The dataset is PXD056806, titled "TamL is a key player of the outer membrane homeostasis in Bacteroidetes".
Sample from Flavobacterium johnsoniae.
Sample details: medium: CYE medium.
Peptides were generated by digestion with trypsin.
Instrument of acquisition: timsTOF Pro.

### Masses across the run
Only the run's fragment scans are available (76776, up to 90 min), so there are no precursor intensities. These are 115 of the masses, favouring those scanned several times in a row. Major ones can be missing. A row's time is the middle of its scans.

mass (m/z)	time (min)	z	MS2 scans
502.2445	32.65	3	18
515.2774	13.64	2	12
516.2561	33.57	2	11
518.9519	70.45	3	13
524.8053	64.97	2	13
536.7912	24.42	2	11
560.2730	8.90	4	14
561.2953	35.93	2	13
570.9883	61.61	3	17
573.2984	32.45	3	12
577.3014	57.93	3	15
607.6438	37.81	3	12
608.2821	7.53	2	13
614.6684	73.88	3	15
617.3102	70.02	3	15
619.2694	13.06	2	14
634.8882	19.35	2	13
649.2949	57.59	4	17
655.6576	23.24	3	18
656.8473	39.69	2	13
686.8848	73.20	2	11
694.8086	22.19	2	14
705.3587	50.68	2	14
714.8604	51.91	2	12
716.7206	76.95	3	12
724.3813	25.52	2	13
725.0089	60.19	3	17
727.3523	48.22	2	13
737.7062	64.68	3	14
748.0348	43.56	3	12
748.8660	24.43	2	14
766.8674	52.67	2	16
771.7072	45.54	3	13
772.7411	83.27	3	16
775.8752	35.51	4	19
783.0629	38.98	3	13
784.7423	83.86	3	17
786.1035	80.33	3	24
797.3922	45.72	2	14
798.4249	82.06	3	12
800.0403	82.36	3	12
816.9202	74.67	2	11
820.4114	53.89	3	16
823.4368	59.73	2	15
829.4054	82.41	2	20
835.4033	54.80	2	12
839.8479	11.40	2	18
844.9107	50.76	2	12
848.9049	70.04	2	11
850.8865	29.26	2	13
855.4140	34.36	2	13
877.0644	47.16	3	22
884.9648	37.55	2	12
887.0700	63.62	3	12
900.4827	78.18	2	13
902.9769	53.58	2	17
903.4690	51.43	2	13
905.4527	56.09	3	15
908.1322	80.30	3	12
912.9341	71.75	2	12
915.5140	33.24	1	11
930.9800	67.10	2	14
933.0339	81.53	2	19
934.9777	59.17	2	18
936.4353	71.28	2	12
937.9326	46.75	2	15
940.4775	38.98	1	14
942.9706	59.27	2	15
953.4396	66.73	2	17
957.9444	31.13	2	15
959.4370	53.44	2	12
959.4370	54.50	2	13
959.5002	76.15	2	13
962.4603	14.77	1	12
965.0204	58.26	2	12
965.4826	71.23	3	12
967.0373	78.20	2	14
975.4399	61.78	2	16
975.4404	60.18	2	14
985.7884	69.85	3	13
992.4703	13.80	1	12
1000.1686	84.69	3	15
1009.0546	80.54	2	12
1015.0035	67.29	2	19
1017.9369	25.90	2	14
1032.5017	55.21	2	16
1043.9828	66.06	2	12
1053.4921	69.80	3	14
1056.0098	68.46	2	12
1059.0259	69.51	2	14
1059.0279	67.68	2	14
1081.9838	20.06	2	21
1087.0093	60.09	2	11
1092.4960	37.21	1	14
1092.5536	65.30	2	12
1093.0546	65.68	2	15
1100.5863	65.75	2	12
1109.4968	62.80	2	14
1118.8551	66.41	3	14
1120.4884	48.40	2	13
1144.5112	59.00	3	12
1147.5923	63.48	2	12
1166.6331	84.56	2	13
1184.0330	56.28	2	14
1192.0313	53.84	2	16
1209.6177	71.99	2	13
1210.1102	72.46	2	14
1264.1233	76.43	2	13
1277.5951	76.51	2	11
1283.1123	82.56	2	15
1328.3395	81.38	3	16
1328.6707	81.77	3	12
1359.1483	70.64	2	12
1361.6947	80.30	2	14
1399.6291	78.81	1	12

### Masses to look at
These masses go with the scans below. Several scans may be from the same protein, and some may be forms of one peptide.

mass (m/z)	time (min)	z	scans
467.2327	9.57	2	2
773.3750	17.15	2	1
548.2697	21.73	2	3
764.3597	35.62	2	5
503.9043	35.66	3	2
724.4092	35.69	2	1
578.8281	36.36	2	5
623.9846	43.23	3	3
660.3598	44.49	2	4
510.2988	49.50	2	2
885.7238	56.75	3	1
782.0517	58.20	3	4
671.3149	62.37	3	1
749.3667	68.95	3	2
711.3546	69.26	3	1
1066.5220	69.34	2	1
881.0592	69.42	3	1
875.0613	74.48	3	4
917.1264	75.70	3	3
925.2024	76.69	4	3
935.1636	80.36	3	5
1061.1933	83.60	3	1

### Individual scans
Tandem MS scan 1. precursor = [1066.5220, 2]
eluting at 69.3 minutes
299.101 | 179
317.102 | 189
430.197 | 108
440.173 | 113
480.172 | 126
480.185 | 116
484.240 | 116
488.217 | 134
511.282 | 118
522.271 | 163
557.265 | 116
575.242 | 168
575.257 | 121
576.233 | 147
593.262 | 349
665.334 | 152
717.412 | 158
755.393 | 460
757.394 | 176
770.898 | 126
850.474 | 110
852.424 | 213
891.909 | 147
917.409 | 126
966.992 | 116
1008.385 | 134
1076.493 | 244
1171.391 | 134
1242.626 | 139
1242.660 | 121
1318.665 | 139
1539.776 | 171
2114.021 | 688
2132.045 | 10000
Peaks accounted for: y4+ = 511.282 | y6+ +PF = 755.393 | y11+ = 1242.626 | y12++ +S = 665.334 | y14+ +PI = 1539.776 | b4+ = 430.197 | b5+ +Y = 593.262 | b10+ = 1076.493 | b3-H2O+ = 299.101 | b5-H2O+ = 575.242 | b5-NH3+ = 576.233 | parent+ = 2132.045
Candidate: SNDIYPISADSTLPFAQHR
How sure: 0.90
From: Xaa-Pro aminopeptidase (SAMN05444388_109128, A0A1M5S5B0)

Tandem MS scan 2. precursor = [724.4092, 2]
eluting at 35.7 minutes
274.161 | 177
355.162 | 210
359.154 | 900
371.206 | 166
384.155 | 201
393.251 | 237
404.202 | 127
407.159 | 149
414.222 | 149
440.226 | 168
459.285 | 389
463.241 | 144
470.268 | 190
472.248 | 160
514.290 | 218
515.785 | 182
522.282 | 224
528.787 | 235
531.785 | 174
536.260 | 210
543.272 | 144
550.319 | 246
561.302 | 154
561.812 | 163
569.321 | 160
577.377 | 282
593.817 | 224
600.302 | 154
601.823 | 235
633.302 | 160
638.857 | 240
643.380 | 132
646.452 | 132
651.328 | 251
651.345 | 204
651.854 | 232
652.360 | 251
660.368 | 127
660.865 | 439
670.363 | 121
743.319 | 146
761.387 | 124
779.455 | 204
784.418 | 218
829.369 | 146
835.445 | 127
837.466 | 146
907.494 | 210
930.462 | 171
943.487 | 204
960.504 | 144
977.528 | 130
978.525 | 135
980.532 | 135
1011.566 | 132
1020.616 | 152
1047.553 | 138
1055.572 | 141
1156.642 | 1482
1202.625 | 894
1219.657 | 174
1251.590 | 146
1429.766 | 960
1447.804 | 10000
Peaks accounted for: y3+ +FVK = 393.251 | y5+ +AL = 577.377 | y10+ = 1156.642 | y11++ +Y = 660.368 | b5+ = 670.363 | b6+ +N = 784.418 | b9+ +SAL = 1055.572 | b10+ +F = 1202.625 | b10++ = 601.823 | b11++ +V = 651.345 | y11-NH3++ = 651.854 | b2-H2O+ = 274.161 | b5-H2O+ = 652.360 | b8-NH3++ = 463.241 | parent+ = 1447.804
Candidate: KYHQINSALFVK
How sure: 0.99
From: Xaa-Pro aminopeptidase (SAMN05444388_109128, A0A1M5S5B0)

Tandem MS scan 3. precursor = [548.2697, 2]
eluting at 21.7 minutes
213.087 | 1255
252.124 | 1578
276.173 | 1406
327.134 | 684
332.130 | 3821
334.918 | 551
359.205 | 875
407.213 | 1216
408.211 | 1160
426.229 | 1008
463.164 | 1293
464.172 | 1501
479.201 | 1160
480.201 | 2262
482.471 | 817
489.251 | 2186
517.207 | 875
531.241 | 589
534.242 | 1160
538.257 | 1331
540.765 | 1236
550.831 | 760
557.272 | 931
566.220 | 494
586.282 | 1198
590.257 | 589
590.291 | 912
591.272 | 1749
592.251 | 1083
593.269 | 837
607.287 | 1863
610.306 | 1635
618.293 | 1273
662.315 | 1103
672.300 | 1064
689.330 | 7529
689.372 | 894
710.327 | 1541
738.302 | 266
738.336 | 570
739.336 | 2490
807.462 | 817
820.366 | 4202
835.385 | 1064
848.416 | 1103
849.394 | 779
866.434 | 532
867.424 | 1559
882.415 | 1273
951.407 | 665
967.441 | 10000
Peaks accounted for: y4+ = 489.251 | y5+ +E = 618.293 | y6+ +A = 689.330 | y7+ +M = 820.366 | y8+ +F = 967.441 | b2+ +KF = 276.173 | b3+ +M = 407.213 | b5+ +AE = 607.287 | b6+ +M = 738.336 | b7+ +K = 866.434 | y2-NH3+ = 213.087 | y6-NH3+ = 672.300 | b5-NH3+ = 590.257 | b7-H2O+ = 848.416 | b7-NH3+ = 849.394 | int(MAE) = 332.130 | int(FMAE) = 479.201
Candidate: KFMAEMKPN
How sure: 0.99
From: Xaa-Pro aminopeptidase (SAMN05444388_109128, A0A1M5S5B0)

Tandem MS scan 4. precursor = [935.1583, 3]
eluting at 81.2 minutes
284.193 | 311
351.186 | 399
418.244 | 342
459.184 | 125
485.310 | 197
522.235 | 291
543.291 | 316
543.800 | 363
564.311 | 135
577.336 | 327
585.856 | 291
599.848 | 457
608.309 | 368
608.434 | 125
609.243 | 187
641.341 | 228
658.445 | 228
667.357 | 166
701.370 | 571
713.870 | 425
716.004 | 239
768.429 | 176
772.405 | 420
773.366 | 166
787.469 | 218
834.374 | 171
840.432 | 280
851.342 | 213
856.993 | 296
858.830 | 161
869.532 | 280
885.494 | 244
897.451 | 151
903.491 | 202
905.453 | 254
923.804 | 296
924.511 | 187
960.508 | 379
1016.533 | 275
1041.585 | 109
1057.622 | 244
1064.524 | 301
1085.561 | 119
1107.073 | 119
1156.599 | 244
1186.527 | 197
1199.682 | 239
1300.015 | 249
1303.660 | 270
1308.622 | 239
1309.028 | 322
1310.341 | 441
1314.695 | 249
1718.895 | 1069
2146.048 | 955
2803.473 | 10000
Peaks accounted for: y4+ = 564.311 | y5+ +H = 701.370 | y5++ = 351.186 | y6+ +A = 772.405 | y7+ +L = 885.494 | y9+ +AE = 1085.561 | y9++ = 543.291 | y18+ = 2146.048 | b3+ +LLG = 284.193 | b8+ = 869.532 | b11++ +VTE = 599.848 | b15+ = 1718.895 | b18++ +AEL = 1016.533 | y3-NH3+ = 418.244 | y18-H2O++ = 1064.524 | parent+ = 2803.473
Candidate: LLGFVKPNVTEYEVEAELAHEFIR
How sure: 0.90
From: Xaa-Pro aminopeptidase (SAMN05444388_109128, A0A1M5S5B0)

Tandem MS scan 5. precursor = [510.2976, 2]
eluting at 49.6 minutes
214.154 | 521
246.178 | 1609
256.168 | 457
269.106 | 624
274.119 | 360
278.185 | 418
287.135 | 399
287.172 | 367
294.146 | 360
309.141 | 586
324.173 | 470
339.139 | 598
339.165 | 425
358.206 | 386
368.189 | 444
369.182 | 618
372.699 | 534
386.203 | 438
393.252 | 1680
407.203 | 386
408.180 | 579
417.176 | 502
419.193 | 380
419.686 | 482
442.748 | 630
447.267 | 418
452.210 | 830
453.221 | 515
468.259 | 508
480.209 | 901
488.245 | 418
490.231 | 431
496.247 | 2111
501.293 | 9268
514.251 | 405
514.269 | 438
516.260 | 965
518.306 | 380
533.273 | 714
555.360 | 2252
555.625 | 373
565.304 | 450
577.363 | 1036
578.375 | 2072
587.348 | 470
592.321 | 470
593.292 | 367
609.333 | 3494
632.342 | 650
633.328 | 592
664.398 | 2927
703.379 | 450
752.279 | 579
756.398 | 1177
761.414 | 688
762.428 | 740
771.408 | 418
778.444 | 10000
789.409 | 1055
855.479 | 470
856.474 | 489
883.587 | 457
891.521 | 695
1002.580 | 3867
Peaks accounted for: y2+ +VK = 246.178 | y3+ +F = 393.252 | y5+ +AL = 577.363 | y6+ +S = 664.398 | y7+ +N = 778.444 | y8+ +I = 891.521 | b5+ = 514.269 | y7-NH3+ = 761.414 | b3-NH3+ = 339.165 | b5-H2O+ = 496.247 | b6-H2O+ = 609.333 | b7-H2O+ = 756.398 | b8-H2O+ = 855.479 | a2+ = 214.154 | parent-H2O++ = 501.293 | int(INSA) = 386.203
Candidate: QINSALFVK
How sure: 0.99
From: Xaa-Pro aminopeptidase (SAMN05444388_109128, A0A1M5S5B0)

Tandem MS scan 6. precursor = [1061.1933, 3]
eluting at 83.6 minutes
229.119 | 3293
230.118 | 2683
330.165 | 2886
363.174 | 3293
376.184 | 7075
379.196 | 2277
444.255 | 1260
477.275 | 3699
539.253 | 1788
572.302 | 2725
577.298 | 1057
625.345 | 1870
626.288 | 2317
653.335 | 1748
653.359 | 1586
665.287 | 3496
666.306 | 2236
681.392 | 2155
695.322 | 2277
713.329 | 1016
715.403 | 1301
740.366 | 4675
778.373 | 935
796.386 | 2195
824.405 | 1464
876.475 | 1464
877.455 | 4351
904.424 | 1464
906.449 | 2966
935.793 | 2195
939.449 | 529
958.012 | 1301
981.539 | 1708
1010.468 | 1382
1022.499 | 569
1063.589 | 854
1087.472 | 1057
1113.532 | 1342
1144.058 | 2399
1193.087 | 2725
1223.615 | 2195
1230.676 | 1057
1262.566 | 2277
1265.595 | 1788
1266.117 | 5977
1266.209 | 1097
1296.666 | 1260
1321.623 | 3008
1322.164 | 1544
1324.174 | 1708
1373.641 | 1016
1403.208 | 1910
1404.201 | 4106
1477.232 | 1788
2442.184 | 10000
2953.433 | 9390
Peaks accounted for: y11+ = 1373.641 | y17++ = 1022.499 | y19++ +DQ = 1144.058 | y22++ +SGV = 1265.595 | y23++ +L = 1322.164 | y25+ +FY = 2953.433 | y25++ = 1477.232 | b2+ +DI = 229.119 | b3+ +F = 376.184 | b4+ +Y = 539.253 | b7+ +LSG = 796.386 | b9+ +VD = 1010.468 | b7-H2O+ = 778.373 | b8-H2O+ = 877.455
Candidate: DIFYLSGVDQEESVLLLFPDAPYEHQ(+0.98)R
How sure: 0.70
From: Xaa-Pro aminopeptidase (SAMN05444388_109128, A0A1M5S5B0), if the peptide is right

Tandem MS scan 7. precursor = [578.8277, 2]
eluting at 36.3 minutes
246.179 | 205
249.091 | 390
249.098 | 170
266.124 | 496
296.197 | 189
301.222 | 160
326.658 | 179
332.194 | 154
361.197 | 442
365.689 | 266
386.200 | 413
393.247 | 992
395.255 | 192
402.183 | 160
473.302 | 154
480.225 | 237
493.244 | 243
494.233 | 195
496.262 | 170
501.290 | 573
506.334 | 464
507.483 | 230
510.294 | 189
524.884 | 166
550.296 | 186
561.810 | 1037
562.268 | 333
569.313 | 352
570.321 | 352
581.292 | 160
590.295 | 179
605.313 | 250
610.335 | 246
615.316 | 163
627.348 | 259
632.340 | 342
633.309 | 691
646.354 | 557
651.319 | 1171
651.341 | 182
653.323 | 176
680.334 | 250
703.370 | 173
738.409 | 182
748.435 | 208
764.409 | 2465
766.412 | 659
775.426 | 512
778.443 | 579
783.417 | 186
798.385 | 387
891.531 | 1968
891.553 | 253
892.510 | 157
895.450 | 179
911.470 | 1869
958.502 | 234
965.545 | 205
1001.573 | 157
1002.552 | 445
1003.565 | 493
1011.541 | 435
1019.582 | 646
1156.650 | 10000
Compared with scan 5, this peptide measures about 137.06 Da heavier. Recurring here: that scan's y2+, y3+, y7+ and y8+. Moved by the same mass: scan 5's b5+ to 651.319 (b6+ here).
Peaks accounted for: y2+ +VK = 246.179 | y3+ +F = 393.247 | y4+ +L = 506.334 | y7+ +NSA = 778.443 | y8+ +I = 891.531 | y9+ +Q = 1019.582 | y9++ = 510.294 | b2+ +HQ = 266.124 | b4+ +IN = 493.244 | b6+ +SA = 651.319 | b7+ +L = 764.409 | b8+ +F = 911.470 | y9-H2O+ = 1001.573 | y9-NH3+ = 1002.552 | y9-H2O++ = 501.290 | b2-NH3+ = 249.098 | b3-H2O+ = 361.197 | b5-H2O+ = 562.268 | b6-H2O+ = 633.309 | parent-NH3++ = 570.321 | parent+ = 1156.650 | int(ALF) = 332.194 | int(INSA) = 386.200
Candidate: HQINSALFVK
How sure: 0.99
From: Xaa-Pro aminopeptidase (SAMN05444388_109128, A0A1M5S5B0)

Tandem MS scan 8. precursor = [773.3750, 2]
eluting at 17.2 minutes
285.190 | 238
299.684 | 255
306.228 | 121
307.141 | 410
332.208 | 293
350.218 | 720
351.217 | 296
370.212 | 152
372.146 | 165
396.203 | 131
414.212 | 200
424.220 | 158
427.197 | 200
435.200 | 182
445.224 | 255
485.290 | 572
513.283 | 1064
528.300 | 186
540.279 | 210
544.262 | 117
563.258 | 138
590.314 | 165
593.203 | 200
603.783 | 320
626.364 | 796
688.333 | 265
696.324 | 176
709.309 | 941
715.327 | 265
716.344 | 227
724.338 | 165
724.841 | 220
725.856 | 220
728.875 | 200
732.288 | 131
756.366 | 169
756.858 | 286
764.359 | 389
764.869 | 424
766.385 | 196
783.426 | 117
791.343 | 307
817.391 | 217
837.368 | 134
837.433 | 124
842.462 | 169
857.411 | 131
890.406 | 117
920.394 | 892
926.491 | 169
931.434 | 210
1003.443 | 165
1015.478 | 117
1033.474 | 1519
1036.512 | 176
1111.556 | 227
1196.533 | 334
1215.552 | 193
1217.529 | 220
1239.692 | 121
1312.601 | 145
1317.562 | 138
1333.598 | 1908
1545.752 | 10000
Peaks accounted for: y2+ +C(+57.02)K = 307.141 | y3+ +Q = 435.200 | y4+ +Q = 563.258 | y6+ +NN = 791.343 | y7+ +E = 920.394 | y8+ +I = 1033.474 | y9+ +Y = 1196.533 | y10+ +H = 1333.598 | b3+ +VLH = 350.218 | b4+ +Y = 513.283 | b5+ +I = 626.364 | b9+ = 1111.556 | y8-H2O+ = 1015.478 | y11-NH3++ = 715.327 | b3-H2O+ = 332.208 | a4+ = 485.290 | parent-H2O++ = 764.359 | parent-NH3++ = 764.869 | parent+ = 1545.752 | int(LHY) = 414.212
Candidate: VLHYIENNQQC(+57.02)K
How sure: 0.99
From: Xaa-Pro aminopeptidase (SAMN05444388_109128, A0A1M5S5B0)

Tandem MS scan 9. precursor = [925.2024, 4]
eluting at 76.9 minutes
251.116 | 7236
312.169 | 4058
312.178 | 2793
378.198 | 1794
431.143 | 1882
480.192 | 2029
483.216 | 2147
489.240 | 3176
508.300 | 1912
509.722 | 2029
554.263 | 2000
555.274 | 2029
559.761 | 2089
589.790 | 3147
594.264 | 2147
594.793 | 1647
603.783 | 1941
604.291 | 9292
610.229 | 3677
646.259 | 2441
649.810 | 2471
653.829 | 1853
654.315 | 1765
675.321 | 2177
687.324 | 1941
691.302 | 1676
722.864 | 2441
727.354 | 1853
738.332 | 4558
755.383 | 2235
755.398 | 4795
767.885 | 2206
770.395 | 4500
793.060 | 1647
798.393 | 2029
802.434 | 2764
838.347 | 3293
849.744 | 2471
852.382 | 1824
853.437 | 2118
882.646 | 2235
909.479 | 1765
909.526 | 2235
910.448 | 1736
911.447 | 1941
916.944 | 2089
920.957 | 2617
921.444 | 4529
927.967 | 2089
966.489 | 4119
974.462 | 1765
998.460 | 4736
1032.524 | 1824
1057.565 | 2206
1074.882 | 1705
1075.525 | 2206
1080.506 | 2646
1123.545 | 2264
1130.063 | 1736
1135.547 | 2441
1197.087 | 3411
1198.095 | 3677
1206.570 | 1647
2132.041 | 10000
Peaks accounted for: y2+ +HR = 312.178 | y6+ = 755.398 | y6++ = 378.198 | y14++ = 770.395 | y19+ = 2132.041 | y20++ +N = 1123.545 | y21++ +F = 1197.087 | y21+++ = 798.393 | b5+ = 610.229 | b6+ +K = 738.332 | b10+ = 1135.547 | b11+ +A = 1206.570 | b11++ = 603.783 | b18++ = 998.460 | b9-H2O++ = 509.722 | b10-NH3++ = 559.761 | parent-NH3++++ = 920.957
Candidate: FMAEMKPNSVAVFNSNDIYPISADSTLPFAQHR
How sure: 0.90
From: Xaa-Pro aminopeptidase (SAMN05444388_109128, A0A1M5S5B0)

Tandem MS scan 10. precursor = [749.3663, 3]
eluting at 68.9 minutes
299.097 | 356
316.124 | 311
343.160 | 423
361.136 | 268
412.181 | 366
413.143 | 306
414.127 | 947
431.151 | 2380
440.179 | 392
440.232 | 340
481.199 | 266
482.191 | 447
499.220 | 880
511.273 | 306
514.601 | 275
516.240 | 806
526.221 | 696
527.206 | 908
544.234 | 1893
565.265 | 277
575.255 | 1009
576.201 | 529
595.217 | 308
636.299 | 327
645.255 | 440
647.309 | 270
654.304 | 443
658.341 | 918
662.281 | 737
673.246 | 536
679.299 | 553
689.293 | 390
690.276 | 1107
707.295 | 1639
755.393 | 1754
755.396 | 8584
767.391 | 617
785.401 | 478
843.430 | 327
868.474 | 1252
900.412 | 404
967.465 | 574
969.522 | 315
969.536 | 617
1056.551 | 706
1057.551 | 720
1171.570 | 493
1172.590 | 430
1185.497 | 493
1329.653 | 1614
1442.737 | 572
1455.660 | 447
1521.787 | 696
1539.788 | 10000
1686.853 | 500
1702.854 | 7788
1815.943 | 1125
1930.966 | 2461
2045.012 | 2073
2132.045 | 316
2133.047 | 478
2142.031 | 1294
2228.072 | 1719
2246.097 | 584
Against scan 1, this peptide measures about 114.05 Da heavier. Shared peaks include that scan's y4+, y6+ and y14+. Moved by the same mass: that scan's b4+ to 544.234 (b5+ here), b5+ to 707.295 (b6+ here).
Peaks accounted for: y3+ +QHR = 440.232 | y4+ +A = 511.273 | y5+ +F = 658.341 | y6+ +P = 755.396 | y7+ +L = 868.474 | y8+ +T = 969.522 | y9+ +S = 1056.551 | y10+ +D = 1171.570 | y12+ +SA = 1329.653 | y13+ +I = 1442.737 | y14+ +P = 1539.788 | y15+ +Y = 1702.854 | y16+ +I = 1815.943 | y17+ +D = 1930.966 | y18+ +N = 2045.012 | y19+ +S = 2132.045 | b3+ +NSN = 316.124 | b4+ +D = 431.151 | b5+ +I = 544.234 | b6+ +Y = 707.295 | y14-H2O+ = 1521.787 | b3-NH3+ = 299.097 | b4-H2O+ = 413.143 | b4-NH3+ = 414.127 | b5-H2O+ = 526.221 | b5-NH3+ = 527.206 | b6-H2O+ = 689.293 | b6-NH3+ = 690.276 | b8-NH3+ = 900.412 | a5+ = 516.240 | a6+ = 679.299 | int(NDI) = 343.160 | int(SADS) = 361.136 | y9+ isotope = 1057.551 | y19+ isotope = 2133.047
Candidate: NSNDIYPISADSTLPFAQHR
How sure: 0.99
From: Xaa-Pro aminopeptidase (SAMN05444388_109128, A0A1M5S5B0)

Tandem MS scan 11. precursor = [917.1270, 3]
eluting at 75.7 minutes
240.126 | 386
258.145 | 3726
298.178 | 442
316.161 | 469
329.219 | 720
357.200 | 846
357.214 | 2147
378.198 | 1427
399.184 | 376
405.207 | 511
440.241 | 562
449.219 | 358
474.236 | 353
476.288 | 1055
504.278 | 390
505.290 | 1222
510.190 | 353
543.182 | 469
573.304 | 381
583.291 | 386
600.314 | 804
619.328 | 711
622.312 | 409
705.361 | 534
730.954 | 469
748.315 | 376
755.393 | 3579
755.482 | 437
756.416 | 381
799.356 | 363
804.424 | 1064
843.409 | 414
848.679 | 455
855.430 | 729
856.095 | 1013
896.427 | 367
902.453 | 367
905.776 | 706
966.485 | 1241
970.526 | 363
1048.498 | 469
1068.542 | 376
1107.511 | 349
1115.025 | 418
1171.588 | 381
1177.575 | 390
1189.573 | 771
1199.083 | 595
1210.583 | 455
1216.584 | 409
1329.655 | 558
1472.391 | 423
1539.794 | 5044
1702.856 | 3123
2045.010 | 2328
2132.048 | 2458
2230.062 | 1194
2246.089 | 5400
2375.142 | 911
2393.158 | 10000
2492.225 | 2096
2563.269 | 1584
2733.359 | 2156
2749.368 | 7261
Relative to scan 10, this peptide measures about 503.28 Da heavier. The peaks in common include scan 10's y3+, y6+, y10+, y12+, y14+, y15+, y18+ and y19+. Moved by the same mass: scan 10's b6+ to 1210.583 (b11+ here).
Peaks accounted for: y3+ +QHR = 440.241 | y6+ +PFA = 755.393 | y6++ = 378.198 | y10+ = 1171.588 | y12+ +SA = 1329.655 | y14+ +PI = 1539.794 | y15+ +Y = 1702.856 | y18+ +NDI = 2045.010 | y19+ +S = 2132.048 | y20+ +N = 2246.089 | y21+ +F = 2393.158 | y22+ +V = 2492.225 | y23+ +A = 2563.269 | b3+ +SVA = 258.145 | b4+ +V = 357.214 | b5+ +F = 504.278 | b7+ +NS = 705.361 | b11+ = 1210.583 | y15-NH3++ = 843.409 | y20-NH3++ = 1115.025 | y21-H2O+ = 2375.142 | b6-H2O+ = 600.314 | a4+ = 329.219 | a5+ = 476.288 | parent+ = 2749.368 | int(PIS) = 298.178
Candidate: SVAVFNSNDIYPISADSTLPFAQHR
How sure: 0.99
From: Xaa-Pro aminopeptidase (SAMN05444388_109128, A0A1M5S5B0)

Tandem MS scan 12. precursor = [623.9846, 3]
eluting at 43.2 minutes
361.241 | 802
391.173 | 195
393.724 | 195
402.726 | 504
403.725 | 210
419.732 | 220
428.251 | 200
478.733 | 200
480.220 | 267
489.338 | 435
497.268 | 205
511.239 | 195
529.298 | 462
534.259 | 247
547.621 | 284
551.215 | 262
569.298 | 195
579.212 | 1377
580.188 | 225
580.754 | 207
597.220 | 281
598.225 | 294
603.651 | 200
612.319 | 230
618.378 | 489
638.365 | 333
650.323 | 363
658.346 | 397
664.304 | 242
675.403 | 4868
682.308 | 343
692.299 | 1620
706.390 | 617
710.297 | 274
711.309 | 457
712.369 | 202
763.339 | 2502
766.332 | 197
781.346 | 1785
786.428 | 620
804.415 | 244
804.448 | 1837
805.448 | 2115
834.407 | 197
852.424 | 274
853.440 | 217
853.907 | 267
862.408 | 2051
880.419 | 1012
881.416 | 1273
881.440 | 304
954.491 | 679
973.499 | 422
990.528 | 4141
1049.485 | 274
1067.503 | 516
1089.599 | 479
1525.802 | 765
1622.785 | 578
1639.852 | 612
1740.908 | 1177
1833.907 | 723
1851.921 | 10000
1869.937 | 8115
Peaks accounted for: y3+ +LTK = 361.241 | y4+ +K = 489.338 | y5+ +E = 618.378 | y6+ +G = 675.403 | y7+ +E = 804.448 | y7++ = 402.726 | y8+ +W = 990.528 | y9+ +V = 1089.599 | y13+ = 1525.802 | y14+ +N = 1639.852 | y15+ +T = 1740.908 | b5+ = 597.220 | b6+ +I = 710.297 | b7+ +A = 781.346 | b7++ = 391.173 | b8+ +V = 880.419 | b14+ = 1622.785 | b15++ +T = 862.408 | y7-H2O+ = 786.428 | y7-H2O++ = 393.724 | y8-NH3+ = 973.499 | b5-H2O+ = 579.212 | b5-NH3+ = 580.188 | b6-H2O+ = 692.299 | b7-H2O+ = 763.339 | b9-NH3+ = 1049.485 | b12-H2O++ = 682.308 | b15-NH3++ = 853.907 | a8+ = 852.424 | parent+ = 1869.937 | int(GEKL) = 428.251 | int(NDHI) = 480.220
Candidate: ETNDHIAVWEGEKLTK
How sure: 0.99
From: Xaa-Pro aminopeptidase (SAMN05444388_109128, A0A1M5S5B0)

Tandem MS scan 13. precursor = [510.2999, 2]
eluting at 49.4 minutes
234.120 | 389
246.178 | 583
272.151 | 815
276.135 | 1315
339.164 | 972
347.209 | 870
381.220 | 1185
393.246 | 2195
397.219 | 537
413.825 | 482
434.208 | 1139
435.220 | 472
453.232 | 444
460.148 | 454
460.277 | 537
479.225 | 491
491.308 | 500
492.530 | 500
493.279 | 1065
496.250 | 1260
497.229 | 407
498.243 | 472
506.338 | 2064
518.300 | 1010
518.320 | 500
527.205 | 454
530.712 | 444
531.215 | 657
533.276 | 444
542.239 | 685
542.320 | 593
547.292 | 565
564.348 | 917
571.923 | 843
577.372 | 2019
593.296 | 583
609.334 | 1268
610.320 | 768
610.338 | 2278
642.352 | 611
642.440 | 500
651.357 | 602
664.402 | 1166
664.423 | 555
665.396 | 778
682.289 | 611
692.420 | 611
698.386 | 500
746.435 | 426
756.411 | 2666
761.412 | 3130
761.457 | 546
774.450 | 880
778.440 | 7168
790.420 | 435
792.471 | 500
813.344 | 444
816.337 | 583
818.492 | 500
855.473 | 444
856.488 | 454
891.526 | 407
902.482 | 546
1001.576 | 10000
The same precursor as scan 5 and at about the same time. Shared peaks include that scan's y2+, y3+, y5+, y6+, y7+ and y8+.
Peaks accounted for: y2+ +VK = 246.178 | y3+ +F = 393.246 | y4+ +L = 506.338 | y5+ +A = 577.372 | y6+ +S = 664.402 | y7+ +N = 778.440 | y8+ +I = 891.526 | y7-NH3+ = 761.412 | y7-NH3++ = 381.220 | b3-NH3+ = 339.164 | b5-H2O+ = 496.250 | b5-NH3+ = 497.229 | b6-H2O+ = 609.334 | b6-NH3+ = 610.320 | b7-H2O+ = 756.411 | b8-H2O+ = 855.473
Candidate: QINSALFVK
How sure: 0.99
From: Xaa-Pro aminopeptidase (SAMN05444388_109128, A0A1M5S5B0)

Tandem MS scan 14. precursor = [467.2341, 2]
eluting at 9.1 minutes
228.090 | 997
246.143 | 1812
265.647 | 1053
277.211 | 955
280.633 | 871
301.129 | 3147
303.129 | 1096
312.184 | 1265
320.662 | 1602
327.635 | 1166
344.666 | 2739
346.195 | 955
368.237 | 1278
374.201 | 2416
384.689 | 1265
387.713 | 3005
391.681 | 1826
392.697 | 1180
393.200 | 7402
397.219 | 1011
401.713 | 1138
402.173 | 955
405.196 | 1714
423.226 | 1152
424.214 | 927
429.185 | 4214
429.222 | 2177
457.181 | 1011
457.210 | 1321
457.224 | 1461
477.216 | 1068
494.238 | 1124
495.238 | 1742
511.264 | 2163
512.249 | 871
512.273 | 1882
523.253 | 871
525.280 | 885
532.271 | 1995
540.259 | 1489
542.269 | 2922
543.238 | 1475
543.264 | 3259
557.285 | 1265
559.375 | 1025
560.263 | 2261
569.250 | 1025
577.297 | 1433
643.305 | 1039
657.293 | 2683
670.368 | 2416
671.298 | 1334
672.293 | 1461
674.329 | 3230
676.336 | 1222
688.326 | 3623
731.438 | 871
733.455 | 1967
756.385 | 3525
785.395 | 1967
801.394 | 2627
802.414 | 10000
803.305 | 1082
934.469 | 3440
Peaks accounted for: y2+ +IN = 246.143 | y3+ +Q = 374.201 | y4+ +H = 511.264 | y5+ +Y = 674.329 | y6+ +K = 802.414 | y6++ = 401.713 | b4+ = 560.263 | b4++ = 280.633 | b5+ +Q = 688.326 | b5++ = 344.666 | b6+ +I = 801.394 | y4-NH3+ = 494.238 | y5-NH3+ = 657.293 | y6-NH3+ = 785.395 | y6-NH3++ = 393.200 | b3-H2O+ = 405.196 | b4-NH3+ = 543.238 | b5-NH3+ = 671.298 | b6-NH3++ = 392.697 | a4+ = 532.271 | int(YH) = 301.129 | int(YHQ) = 429.185 | int(KYH) = 429.222 | int(YHQI) = 542.269 | int(KYHQ) = 557.285
Candidate: MKYHQIN
How sure: 0.99
From: Xaa-Pro aminopeptidase (SAMN05444388_109128, A0A1M5S5B0)

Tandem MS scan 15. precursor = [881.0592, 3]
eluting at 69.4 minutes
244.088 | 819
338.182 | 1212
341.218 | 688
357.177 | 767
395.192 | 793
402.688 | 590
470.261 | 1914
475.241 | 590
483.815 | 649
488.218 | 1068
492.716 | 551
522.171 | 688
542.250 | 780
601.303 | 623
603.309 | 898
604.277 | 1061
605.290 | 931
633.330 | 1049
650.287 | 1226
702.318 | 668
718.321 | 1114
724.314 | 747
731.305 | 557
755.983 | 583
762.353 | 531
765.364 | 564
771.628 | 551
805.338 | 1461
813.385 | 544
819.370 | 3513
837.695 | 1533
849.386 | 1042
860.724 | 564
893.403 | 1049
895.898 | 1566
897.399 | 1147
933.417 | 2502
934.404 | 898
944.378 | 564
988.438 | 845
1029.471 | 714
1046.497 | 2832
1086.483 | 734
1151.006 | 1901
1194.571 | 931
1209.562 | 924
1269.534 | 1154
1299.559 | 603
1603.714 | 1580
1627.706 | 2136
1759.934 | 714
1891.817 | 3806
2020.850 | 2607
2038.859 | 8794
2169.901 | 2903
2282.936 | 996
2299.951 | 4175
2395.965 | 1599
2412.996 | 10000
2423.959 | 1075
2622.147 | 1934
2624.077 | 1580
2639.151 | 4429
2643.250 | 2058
Peaks accounted for: y2+ +YR = 338.182 | y3+ +H = 475.241 | y4+ +E = 604.277 | y5+ +N = 718.321 | y6+ +T = 819.370 | y7+ +N = 933.417 | y8+ +I = 1046.497 | y9+ +Y = 1209.562 | y9++ = 605.290 | y13+ = 1627.706 | y14++ +Y = 895.898 | y15+ +T = 1891.817 | y16+ +M(+15.99) = 2038.859 | y8-NH3+ = 1029.471 | b17-NH3+ = 2020.850 | int(LNE) = 357.177
Candidate: VLNEM(+15.99)M(+15.99)TYADTMYINTNEHYR
How sure: 0.90
From: a variant or close relative of Xaa-Pro aminopeptidase (SAMN05444388_109128, A0A1M5S5B0)

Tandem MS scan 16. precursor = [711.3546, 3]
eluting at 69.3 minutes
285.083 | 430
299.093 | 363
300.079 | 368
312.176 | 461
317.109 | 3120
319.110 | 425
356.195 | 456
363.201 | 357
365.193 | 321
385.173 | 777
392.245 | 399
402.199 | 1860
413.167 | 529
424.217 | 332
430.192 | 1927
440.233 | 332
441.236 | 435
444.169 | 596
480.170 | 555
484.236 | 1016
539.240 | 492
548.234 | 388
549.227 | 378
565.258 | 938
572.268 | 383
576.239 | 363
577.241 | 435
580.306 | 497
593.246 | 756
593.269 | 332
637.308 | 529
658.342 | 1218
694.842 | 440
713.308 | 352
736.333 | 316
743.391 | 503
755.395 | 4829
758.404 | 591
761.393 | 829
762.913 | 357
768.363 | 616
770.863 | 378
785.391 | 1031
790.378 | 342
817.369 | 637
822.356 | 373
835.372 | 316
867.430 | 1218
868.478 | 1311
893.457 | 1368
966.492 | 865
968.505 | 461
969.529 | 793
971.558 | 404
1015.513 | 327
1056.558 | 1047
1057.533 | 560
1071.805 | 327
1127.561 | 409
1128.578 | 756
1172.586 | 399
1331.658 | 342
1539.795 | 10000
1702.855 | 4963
Same neutral mass as scan 1, at another charge and at about the same time. Recurring here: scan 1's b4+, y6+ and y14+.
Peaks accounted for: y2+ +HR = 312.176 | y3+ +Q = 440.233 | y5+ +FA = 658.342 | y6+ +P = 755.395 | y7+ +L = 868.478 | y8+ +T = 969.529 | y9+ +S = 1056.558 | y14+ = 1539.795 | y15+ +Y = 1702.855 | b3+ +SND = 317.109 | b4+ +I = 430.192 | y14-H2O++ = 761.393 | b3-NH3+ = 300.079 | b4-NH3+ = 413.167 | a4+ = 402.199 | int(PISAD) = 484.236
Candidate: SNDIYPISADSTLPFAQHR
How sure: 0.99
From: Xaa-Pro aminopeptidase (SAMN05444388_109128, A0A1M5S5B0)

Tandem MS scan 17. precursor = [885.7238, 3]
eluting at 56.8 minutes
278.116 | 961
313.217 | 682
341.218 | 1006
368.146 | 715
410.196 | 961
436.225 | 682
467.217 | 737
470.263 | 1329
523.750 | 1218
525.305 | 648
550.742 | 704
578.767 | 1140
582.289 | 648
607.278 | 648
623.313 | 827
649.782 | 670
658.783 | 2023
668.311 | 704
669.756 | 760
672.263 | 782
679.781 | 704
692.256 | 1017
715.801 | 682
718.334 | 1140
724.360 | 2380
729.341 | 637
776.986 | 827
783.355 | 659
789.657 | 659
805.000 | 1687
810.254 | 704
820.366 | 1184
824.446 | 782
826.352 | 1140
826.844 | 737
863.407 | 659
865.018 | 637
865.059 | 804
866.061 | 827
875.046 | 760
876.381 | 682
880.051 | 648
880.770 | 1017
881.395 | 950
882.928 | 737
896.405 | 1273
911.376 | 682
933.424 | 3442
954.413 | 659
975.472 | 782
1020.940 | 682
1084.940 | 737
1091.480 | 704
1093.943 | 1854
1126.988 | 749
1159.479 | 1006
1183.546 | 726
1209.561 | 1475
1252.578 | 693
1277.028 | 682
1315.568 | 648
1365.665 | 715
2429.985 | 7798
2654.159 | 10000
Peaks accounted for: y5+ = 718.334 | y6++ +T = 410.196 | y7+ +N = 933.424 | y7++ = 467.217 | y8++ +I = 523.750 | y9+ +Y = 1209.561 | y11++ +TM(+15.99) = 729.341 | y15++ = 954.413 | b3+ +ILN = 341.218 | b4+ +E = 470.263 | b19++ = 1159.479 | y17-NH3++ = 1084.940 | parent-NH3+++ = 880.051
Candidate: ILNEMM(+15.99)TYADTM(+15.99)YINTNEHYR
How sure: 0.60
Competing matches: ILNEM(+15.99)MTYADTM(+15.99)YINTNEHYR, 0.35
Localization is not certain.
From: Xaa-Pro aminopeptidase (SAMN05444388_109128, A0A1M5S5B0)

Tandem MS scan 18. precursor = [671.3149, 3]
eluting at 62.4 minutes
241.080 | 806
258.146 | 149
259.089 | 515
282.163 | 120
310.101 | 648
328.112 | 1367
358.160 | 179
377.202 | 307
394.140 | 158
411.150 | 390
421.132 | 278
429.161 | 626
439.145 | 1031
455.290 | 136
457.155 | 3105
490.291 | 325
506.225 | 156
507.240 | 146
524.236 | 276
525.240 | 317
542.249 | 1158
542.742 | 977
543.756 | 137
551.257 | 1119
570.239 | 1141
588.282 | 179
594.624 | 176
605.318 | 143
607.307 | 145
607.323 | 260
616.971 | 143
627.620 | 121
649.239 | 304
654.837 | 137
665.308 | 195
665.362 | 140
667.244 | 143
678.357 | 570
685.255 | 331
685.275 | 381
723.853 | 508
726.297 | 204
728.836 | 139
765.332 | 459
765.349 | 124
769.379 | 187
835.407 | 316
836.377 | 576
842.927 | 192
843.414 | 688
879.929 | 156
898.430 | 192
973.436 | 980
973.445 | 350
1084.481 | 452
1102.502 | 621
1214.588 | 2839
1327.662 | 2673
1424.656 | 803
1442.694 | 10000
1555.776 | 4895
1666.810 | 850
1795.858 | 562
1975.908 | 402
Peaks accounted for: y3+ +TEK = 377.202 | y4+ +I = 490.291 | y5+ +D = 605.318 | y6+ +C(+57.02) = 765.349 | y7+ +A = 836.377 | y8+ +H = 973.445 | y9++ +Q = 551.257 | y10+ +I = 1214.588 | y11+ +L = 1327.662 | y12+ +D = 1442.694 | y13+ +I = 1555.776 | y14++ +E = 842.927 | y15+ +E(-18.01) = 1795.858 | y15++ = 898.430 | b3+ +ESE(-18.01) = 328.112 | b4+ +E = 457.155 | b5+ +I = 570.239 | b6+ +D = 685.275 | y2-H2O+ = 258.146 | y5-NH3+ = 588.282 | y9-NH3+ = 1084.481 | y9-H2O++ = 542.249 | y9-NH3++ = 542.742 | y12-H2O+ = 1424.656 | y13-H2O++ = 769.379 | y14-H2O+ = 1666.810 | b3-H2O+ = 310.101 | b4-H2O+ = 439.145 | b6-H2O+ = 667.244 | a4+ = 429.161 | parent-H2O+++ = 665.308 | int(EID) = 358.160 | int(IDLI) = 455.290
Candidate: ESE(-18.01)EIDLIQHAC(+57.02)DITEK
How sure: 0.70
Competing matches: ESEE(-18.01)IDLIQHAC(+57.02)DITEK, 0.10; ES(-18.01)EEIDLIQHAC(+57.02)DITEK, 0.05
Localization is not certain.
From: Xaa-Pro aminopeptidase (SAMN05444388_109128, A0A1M5S5B0)

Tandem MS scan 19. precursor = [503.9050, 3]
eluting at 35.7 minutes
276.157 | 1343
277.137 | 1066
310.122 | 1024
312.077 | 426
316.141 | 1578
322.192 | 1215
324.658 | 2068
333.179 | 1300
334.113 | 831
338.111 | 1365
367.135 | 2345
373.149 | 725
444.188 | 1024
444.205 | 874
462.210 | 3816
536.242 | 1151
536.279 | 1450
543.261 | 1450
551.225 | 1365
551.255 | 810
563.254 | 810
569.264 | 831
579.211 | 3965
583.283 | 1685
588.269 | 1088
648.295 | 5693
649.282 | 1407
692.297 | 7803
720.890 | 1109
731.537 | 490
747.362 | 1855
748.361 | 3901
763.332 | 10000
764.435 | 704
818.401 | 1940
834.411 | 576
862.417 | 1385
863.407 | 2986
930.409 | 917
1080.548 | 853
Peaks accounted for: y2+ +EK = 276.157 | y3+ +G = 333.179 | y5+ +WE = 648.295 | y6+ +V = 747.362 | y7+ +A = 818.401 | y10++ +D(-18.01)HI = 583.283 | b5+ = 579.211 | b6+ +I = 692.297 | b7+ +A = 763.332 | y4-H2O+ = 444.205 | y5-NH3++ = 316.141 | int(WEG) = 373.149 | int(ND(-18.01)HI) = 462.210
Candidate: ETND(-18.01)HIAVWEGEK
How sure: 0.70
Competing matches: ET(-18.01)NDHIAVWEGEK, 0.10; E(-18.01)TNDHIAVWEGEK, 0.05
Localization is not certain.
From: Xaa-Pro aminopeptidase (SAMN05444388_109128, A0A1M5S5B0)

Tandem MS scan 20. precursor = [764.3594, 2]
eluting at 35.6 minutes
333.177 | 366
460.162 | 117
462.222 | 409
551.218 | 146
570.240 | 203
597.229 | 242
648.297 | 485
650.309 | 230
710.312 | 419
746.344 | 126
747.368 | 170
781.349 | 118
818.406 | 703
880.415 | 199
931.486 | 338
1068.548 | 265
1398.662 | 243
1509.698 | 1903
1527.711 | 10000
Relative to scan 12, the neutral mass is about 342.23 Da lighter. The peaks in common include that scan's b5+, b6+, b7+ and b8+. Moved by the same mass: scan 12's y6+ to 333.177 (y3+ here), y7+ to 462.222 (y4+ here), y8+ to 648.297 (y5+ here), y9+ to 747.368 (y6+ here), y15+ to 1398.662 (y12+ here).
Peaks accounted for: y3+ +GEK = 333.177 | y4+ +E = 462.222 | y5+ +W = 648.297 | y6+ +V = 747.368 | y7+ +A = 818.406 | y8+ +I = 931.486 | y9+ +H = 1068.548 | y12+ +TND = 1398.662 | b4+ = 460.162 | b5+ +H = 597.229 | b6+ +I = 710.312 | b7+ +A = 781.349 | b8+ +V = 880.415 | parent+ = 1527.711
Candidate: ETNDHIAVWEGEK
How sure: 0.99
From: Xaa-Pro aminopeptidase (SAMN05444388_109128, A0A1M5S5B0)

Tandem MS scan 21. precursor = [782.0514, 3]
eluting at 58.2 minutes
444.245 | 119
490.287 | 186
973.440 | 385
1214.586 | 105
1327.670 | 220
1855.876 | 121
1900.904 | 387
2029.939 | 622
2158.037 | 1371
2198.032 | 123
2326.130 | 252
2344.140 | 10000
Peaks accounted for: y4+ = 490.287 | y8+ = 973.440 | y10+ +IQ = 1214.586 | y11+ +L = 1327.670 | y16+ = 1900.904 | y17+ +E = 2029.939 | y18+ +K = 2158.037 | b4+ = 444.245 | b19+ = 2198.032 | parent+ = 2344.140
Candidate: SVKESEEIDLIQHAC(+57.02)DITEK
How sure: 0.90
From: Xaa-Pro aminopeptidase (SAMN05444388_109128, A0A1M5S5B0)

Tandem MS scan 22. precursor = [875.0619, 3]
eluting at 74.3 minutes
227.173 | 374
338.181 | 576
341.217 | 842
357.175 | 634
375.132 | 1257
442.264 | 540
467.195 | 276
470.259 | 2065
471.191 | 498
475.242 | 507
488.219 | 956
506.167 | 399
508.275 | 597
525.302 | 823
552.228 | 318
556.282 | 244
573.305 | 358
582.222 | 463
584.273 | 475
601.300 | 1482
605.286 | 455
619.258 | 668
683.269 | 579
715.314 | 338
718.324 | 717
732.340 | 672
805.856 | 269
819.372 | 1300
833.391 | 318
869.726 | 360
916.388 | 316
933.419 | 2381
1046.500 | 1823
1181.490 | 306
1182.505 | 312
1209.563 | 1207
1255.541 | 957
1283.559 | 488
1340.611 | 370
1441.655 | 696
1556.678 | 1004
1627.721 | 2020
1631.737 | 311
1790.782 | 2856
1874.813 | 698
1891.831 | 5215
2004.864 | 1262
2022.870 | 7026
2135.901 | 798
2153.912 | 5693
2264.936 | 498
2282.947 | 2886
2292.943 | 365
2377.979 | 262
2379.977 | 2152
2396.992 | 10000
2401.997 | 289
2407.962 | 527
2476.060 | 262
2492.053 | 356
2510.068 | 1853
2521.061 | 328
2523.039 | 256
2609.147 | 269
Peaks accounted for: y2+ +YR = 338.181 | y3+ +H = 475.242 | y5+ +NE = 718.324 | y6+ +T = 819.372 | y7+ +N = 933.419 | y8+ +I = 1046.500 | y9+ +Y = 1209.563 | y9++ = 605.286 | y10+ +M = 1340.611 | y11+ +T = 1441.655 | y12+ +D = 1556.678 | y13+ +A = 1627.721 | y14+ +Y = 1790.782 | y15+ +T = 1891.831 | y16+ +M = 2022.870 | y17+ +M = 2153.912 | y18+ +E = 2282.947 | y19+ +N = 2396.992 | y20+ +L = 2510.068 | y20++ = 1255.541 | b2+ +IL = 227.173 | b3+ +N = 341.217 | b4+ +E = 470.259 | b5+ +M = 601.300 | b6+ +M = 732.340 | b7+ +T = 833.391 | b10+ +YAD = 1182.505 | b11+ +T = 1283.559 | y7-NH3+ = 916.388 | y13-NH3++ = 805.856 | y15-NH3+ = 1874.813 | y16-H2O+ = 2004.864 | y17-H2O+ = 2135.901 | y18-H2O+ = 2264.936 | y19-NH3+ = 2379.977 | y20-H2O+ = 2492.053 | b5-NH3+ = 584.273 | b6-NH3+ = 715.314 | a4+ = 442.264 | a5+ = 573.305 | int(LNE) = 357.175 | int(NEM) = 375.132 | int(MTYA) = 467.195 | int(LNEM) = 488.219
Candidate: ILNEMMTYADTMYINTNEHYR
How sure: 0.99
From: Xaa-Pro aminopeptidase (SAMN05444388_109128, A0A1M5S5B0)

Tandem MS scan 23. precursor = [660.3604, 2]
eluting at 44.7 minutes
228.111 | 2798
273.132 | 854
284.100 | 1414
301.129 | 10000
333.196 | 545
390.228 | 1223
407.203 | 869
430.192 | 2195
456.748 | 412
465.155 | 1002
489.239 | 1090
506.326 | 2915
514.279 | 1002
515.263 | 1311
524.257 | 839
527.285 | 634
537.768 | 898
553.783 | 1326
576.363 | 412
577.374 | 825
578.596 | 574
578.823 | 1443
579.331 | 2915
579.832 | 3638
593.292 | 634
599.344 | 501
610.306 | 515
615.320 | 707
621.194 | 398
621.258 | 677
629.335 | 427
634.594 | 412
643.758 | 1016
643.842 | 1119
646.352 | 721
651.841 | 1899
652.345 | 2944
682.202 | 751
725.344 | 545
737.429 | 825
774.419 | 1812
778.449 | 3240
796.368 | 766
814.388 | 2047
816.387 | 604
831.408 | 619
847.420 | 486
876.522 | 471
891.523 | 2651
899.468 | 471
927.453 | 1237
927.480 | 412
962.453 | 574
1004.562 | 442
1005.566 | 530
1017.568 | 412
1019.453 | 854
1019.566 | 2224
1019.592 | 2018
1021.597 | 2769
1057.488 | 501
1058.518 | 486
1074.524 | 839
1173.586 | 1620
Relative to scan 2, the neutral mass is about 128.10 Da lighter. Recurring here: that scan's y5+. Shifted by that mass, divided by the ion's charge: scan 2's b9+ to 927.480 (b8+ here), b10+ to 1074.524 (b9+ here), b10++ to 537.768 (b9++ here).
Peaks accounted for: y4+ = 506.326 | y5+ +A = 577.374 | y7+ +NS = 778.449 | y8+ +I = 891.523 | y9+ +Q = 1019.592 | y10++ +H = 578.823 | b2+ +YH = 301.129 | b7+ = 814.388 | b8+ +L = 927.480 | b9+ +F = 1074.524 | b9++ = 537.768 | b10+ +V = 1173.586 | b4-H2O+ = 524.257 | b6-H2O+ = 725.344 | b7-H2O+ = 796.368 | a2+ = 273.132 | a8+ = 899.468 | parent-NH3++ = 651.841 | parent-NH3++ isotope = 652.345
Candidate: YHQINSALFVK
How sure: 0.99
From: Xaa-Pro aminopeptidase (SAMN05444388_109128, A0A1M5S5B0)

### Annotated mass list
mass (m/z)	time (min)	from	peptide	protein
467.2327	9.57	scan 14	MKYHQIN	Xaa-Pro aminopeptidase (A0A1M5S5B0)
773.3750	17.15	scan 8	VLHYIENNQQC(+57.02)K	Xaa-Pro aminopeptidase (A0A1M5S5B0)
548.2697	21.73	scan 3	KFMAEMKPN	Xaa-Pro aminopeptidase (A0A1M5S5B0)
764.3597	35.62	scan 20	ETNDHIAVWEGEK	Xaa-Pro aminopeptidase (A0A1M5S5B0)
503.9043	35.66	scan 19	ETND(-18.01)HIAVWEGEK (site uncertain)	Xaa-Pro aminopeptidase (A0A1M5S5B0)
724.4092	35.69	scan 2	KYHQINSALFVK	Xaa-Pro aminopeptidase (A0A1M5S5B0)
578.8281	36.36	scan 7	HQINSALFVK	Xaa-Pro aminopeptidase (A0A1M5S5B0)
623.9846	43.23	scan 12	ETNDHIAVWEGEKLTK	Xaa-Pro aminopeptidase (A0A1M5S5B0)
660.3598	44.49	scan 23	YHQINSALFVK	Xaa-Pro aminopeptidase (A0A1M5S5B0)
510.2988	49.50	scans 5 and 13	QINSALFVK	Xaa-Pro aminopeptidase (A0A1M5S5B0)
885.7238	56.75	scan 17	ILNEMM(+15.99)TYADTM(+15.99)YINTNEHYR (site uncertain)	Xaa-Pro aminopeptidase (A0A1M5S5B0)
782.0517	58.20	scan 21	SVKESEEIDLIQHAC(+57.02)DITEK	Xaa-Pro aminopeptidase (A0A1M5S5B0)
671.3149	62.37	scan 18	ESE(-18.01)EIDLIQHAC(+57.02)DITEK (site uncertain)	Xaa-Pro aminopeptidase (A0A1M5S5B0)
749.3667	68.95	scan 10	NSNDIYPISADSTLPFAQHR	Xaa-Pro aminopeptidase (A0A1M5S5B0)
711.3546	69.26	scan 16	SNDIYPISADSTLPFAQHR	Xaa-Pro aminopeptidase (A0A1M5S5B0)
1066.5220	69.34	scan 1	SNDIYPISADSTLPFAQHR	Xaa-Pro aminopeptidase (A0A1M5S5B0)
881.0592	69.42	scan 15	VLNEM(+15.99)M(+15.99)TYADTMYINTNEHYR	a variant or close relative of Xaa-Pro aminopeptidase (A0A1M5S5B0)
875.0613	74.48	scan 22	ILNEMMTYADTMYINTNEHYR	Xaa-Pro aminopeptidase (A0A1M5S5B0)
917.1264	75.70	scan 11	SVAVFNSNDIYPISADSTLPFAQHR	Xaa-Pro aminopeptidase (A0A1M5S5B0)
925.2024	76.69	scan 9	FMAEMKPNSVAVFNSNDIYPISADSTLPFAQHR	Xaa-Pro aminopeptidase (A0A1M5S5B0)
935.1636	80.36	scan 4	LLGFVKPNVTEYEVEAELAHEFIR	Xaa-Pro aminopeptidase (A0A1M5S5B0)
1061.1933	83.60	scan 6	DIFYLSGVDQEESVLLLFPDAPYEHQ(+0.98)R (uncertain)	Xaa-Pro aminopeptidase (A0A1M5S5B0), if the peptide is right

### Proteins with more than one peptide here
- Scans 1, 2, 3, 4, 5, 7, 8, 9, 10, 11, 12, 13, 14, 15, 16, 17, 18, 19, 20, 21, 22 and 23: 18 peptides of Xaa-Pro aminopeptidase (SAMN05444388_109128, A0A1M5S5B0) or of its close relatives. Scan 6 may belong here too.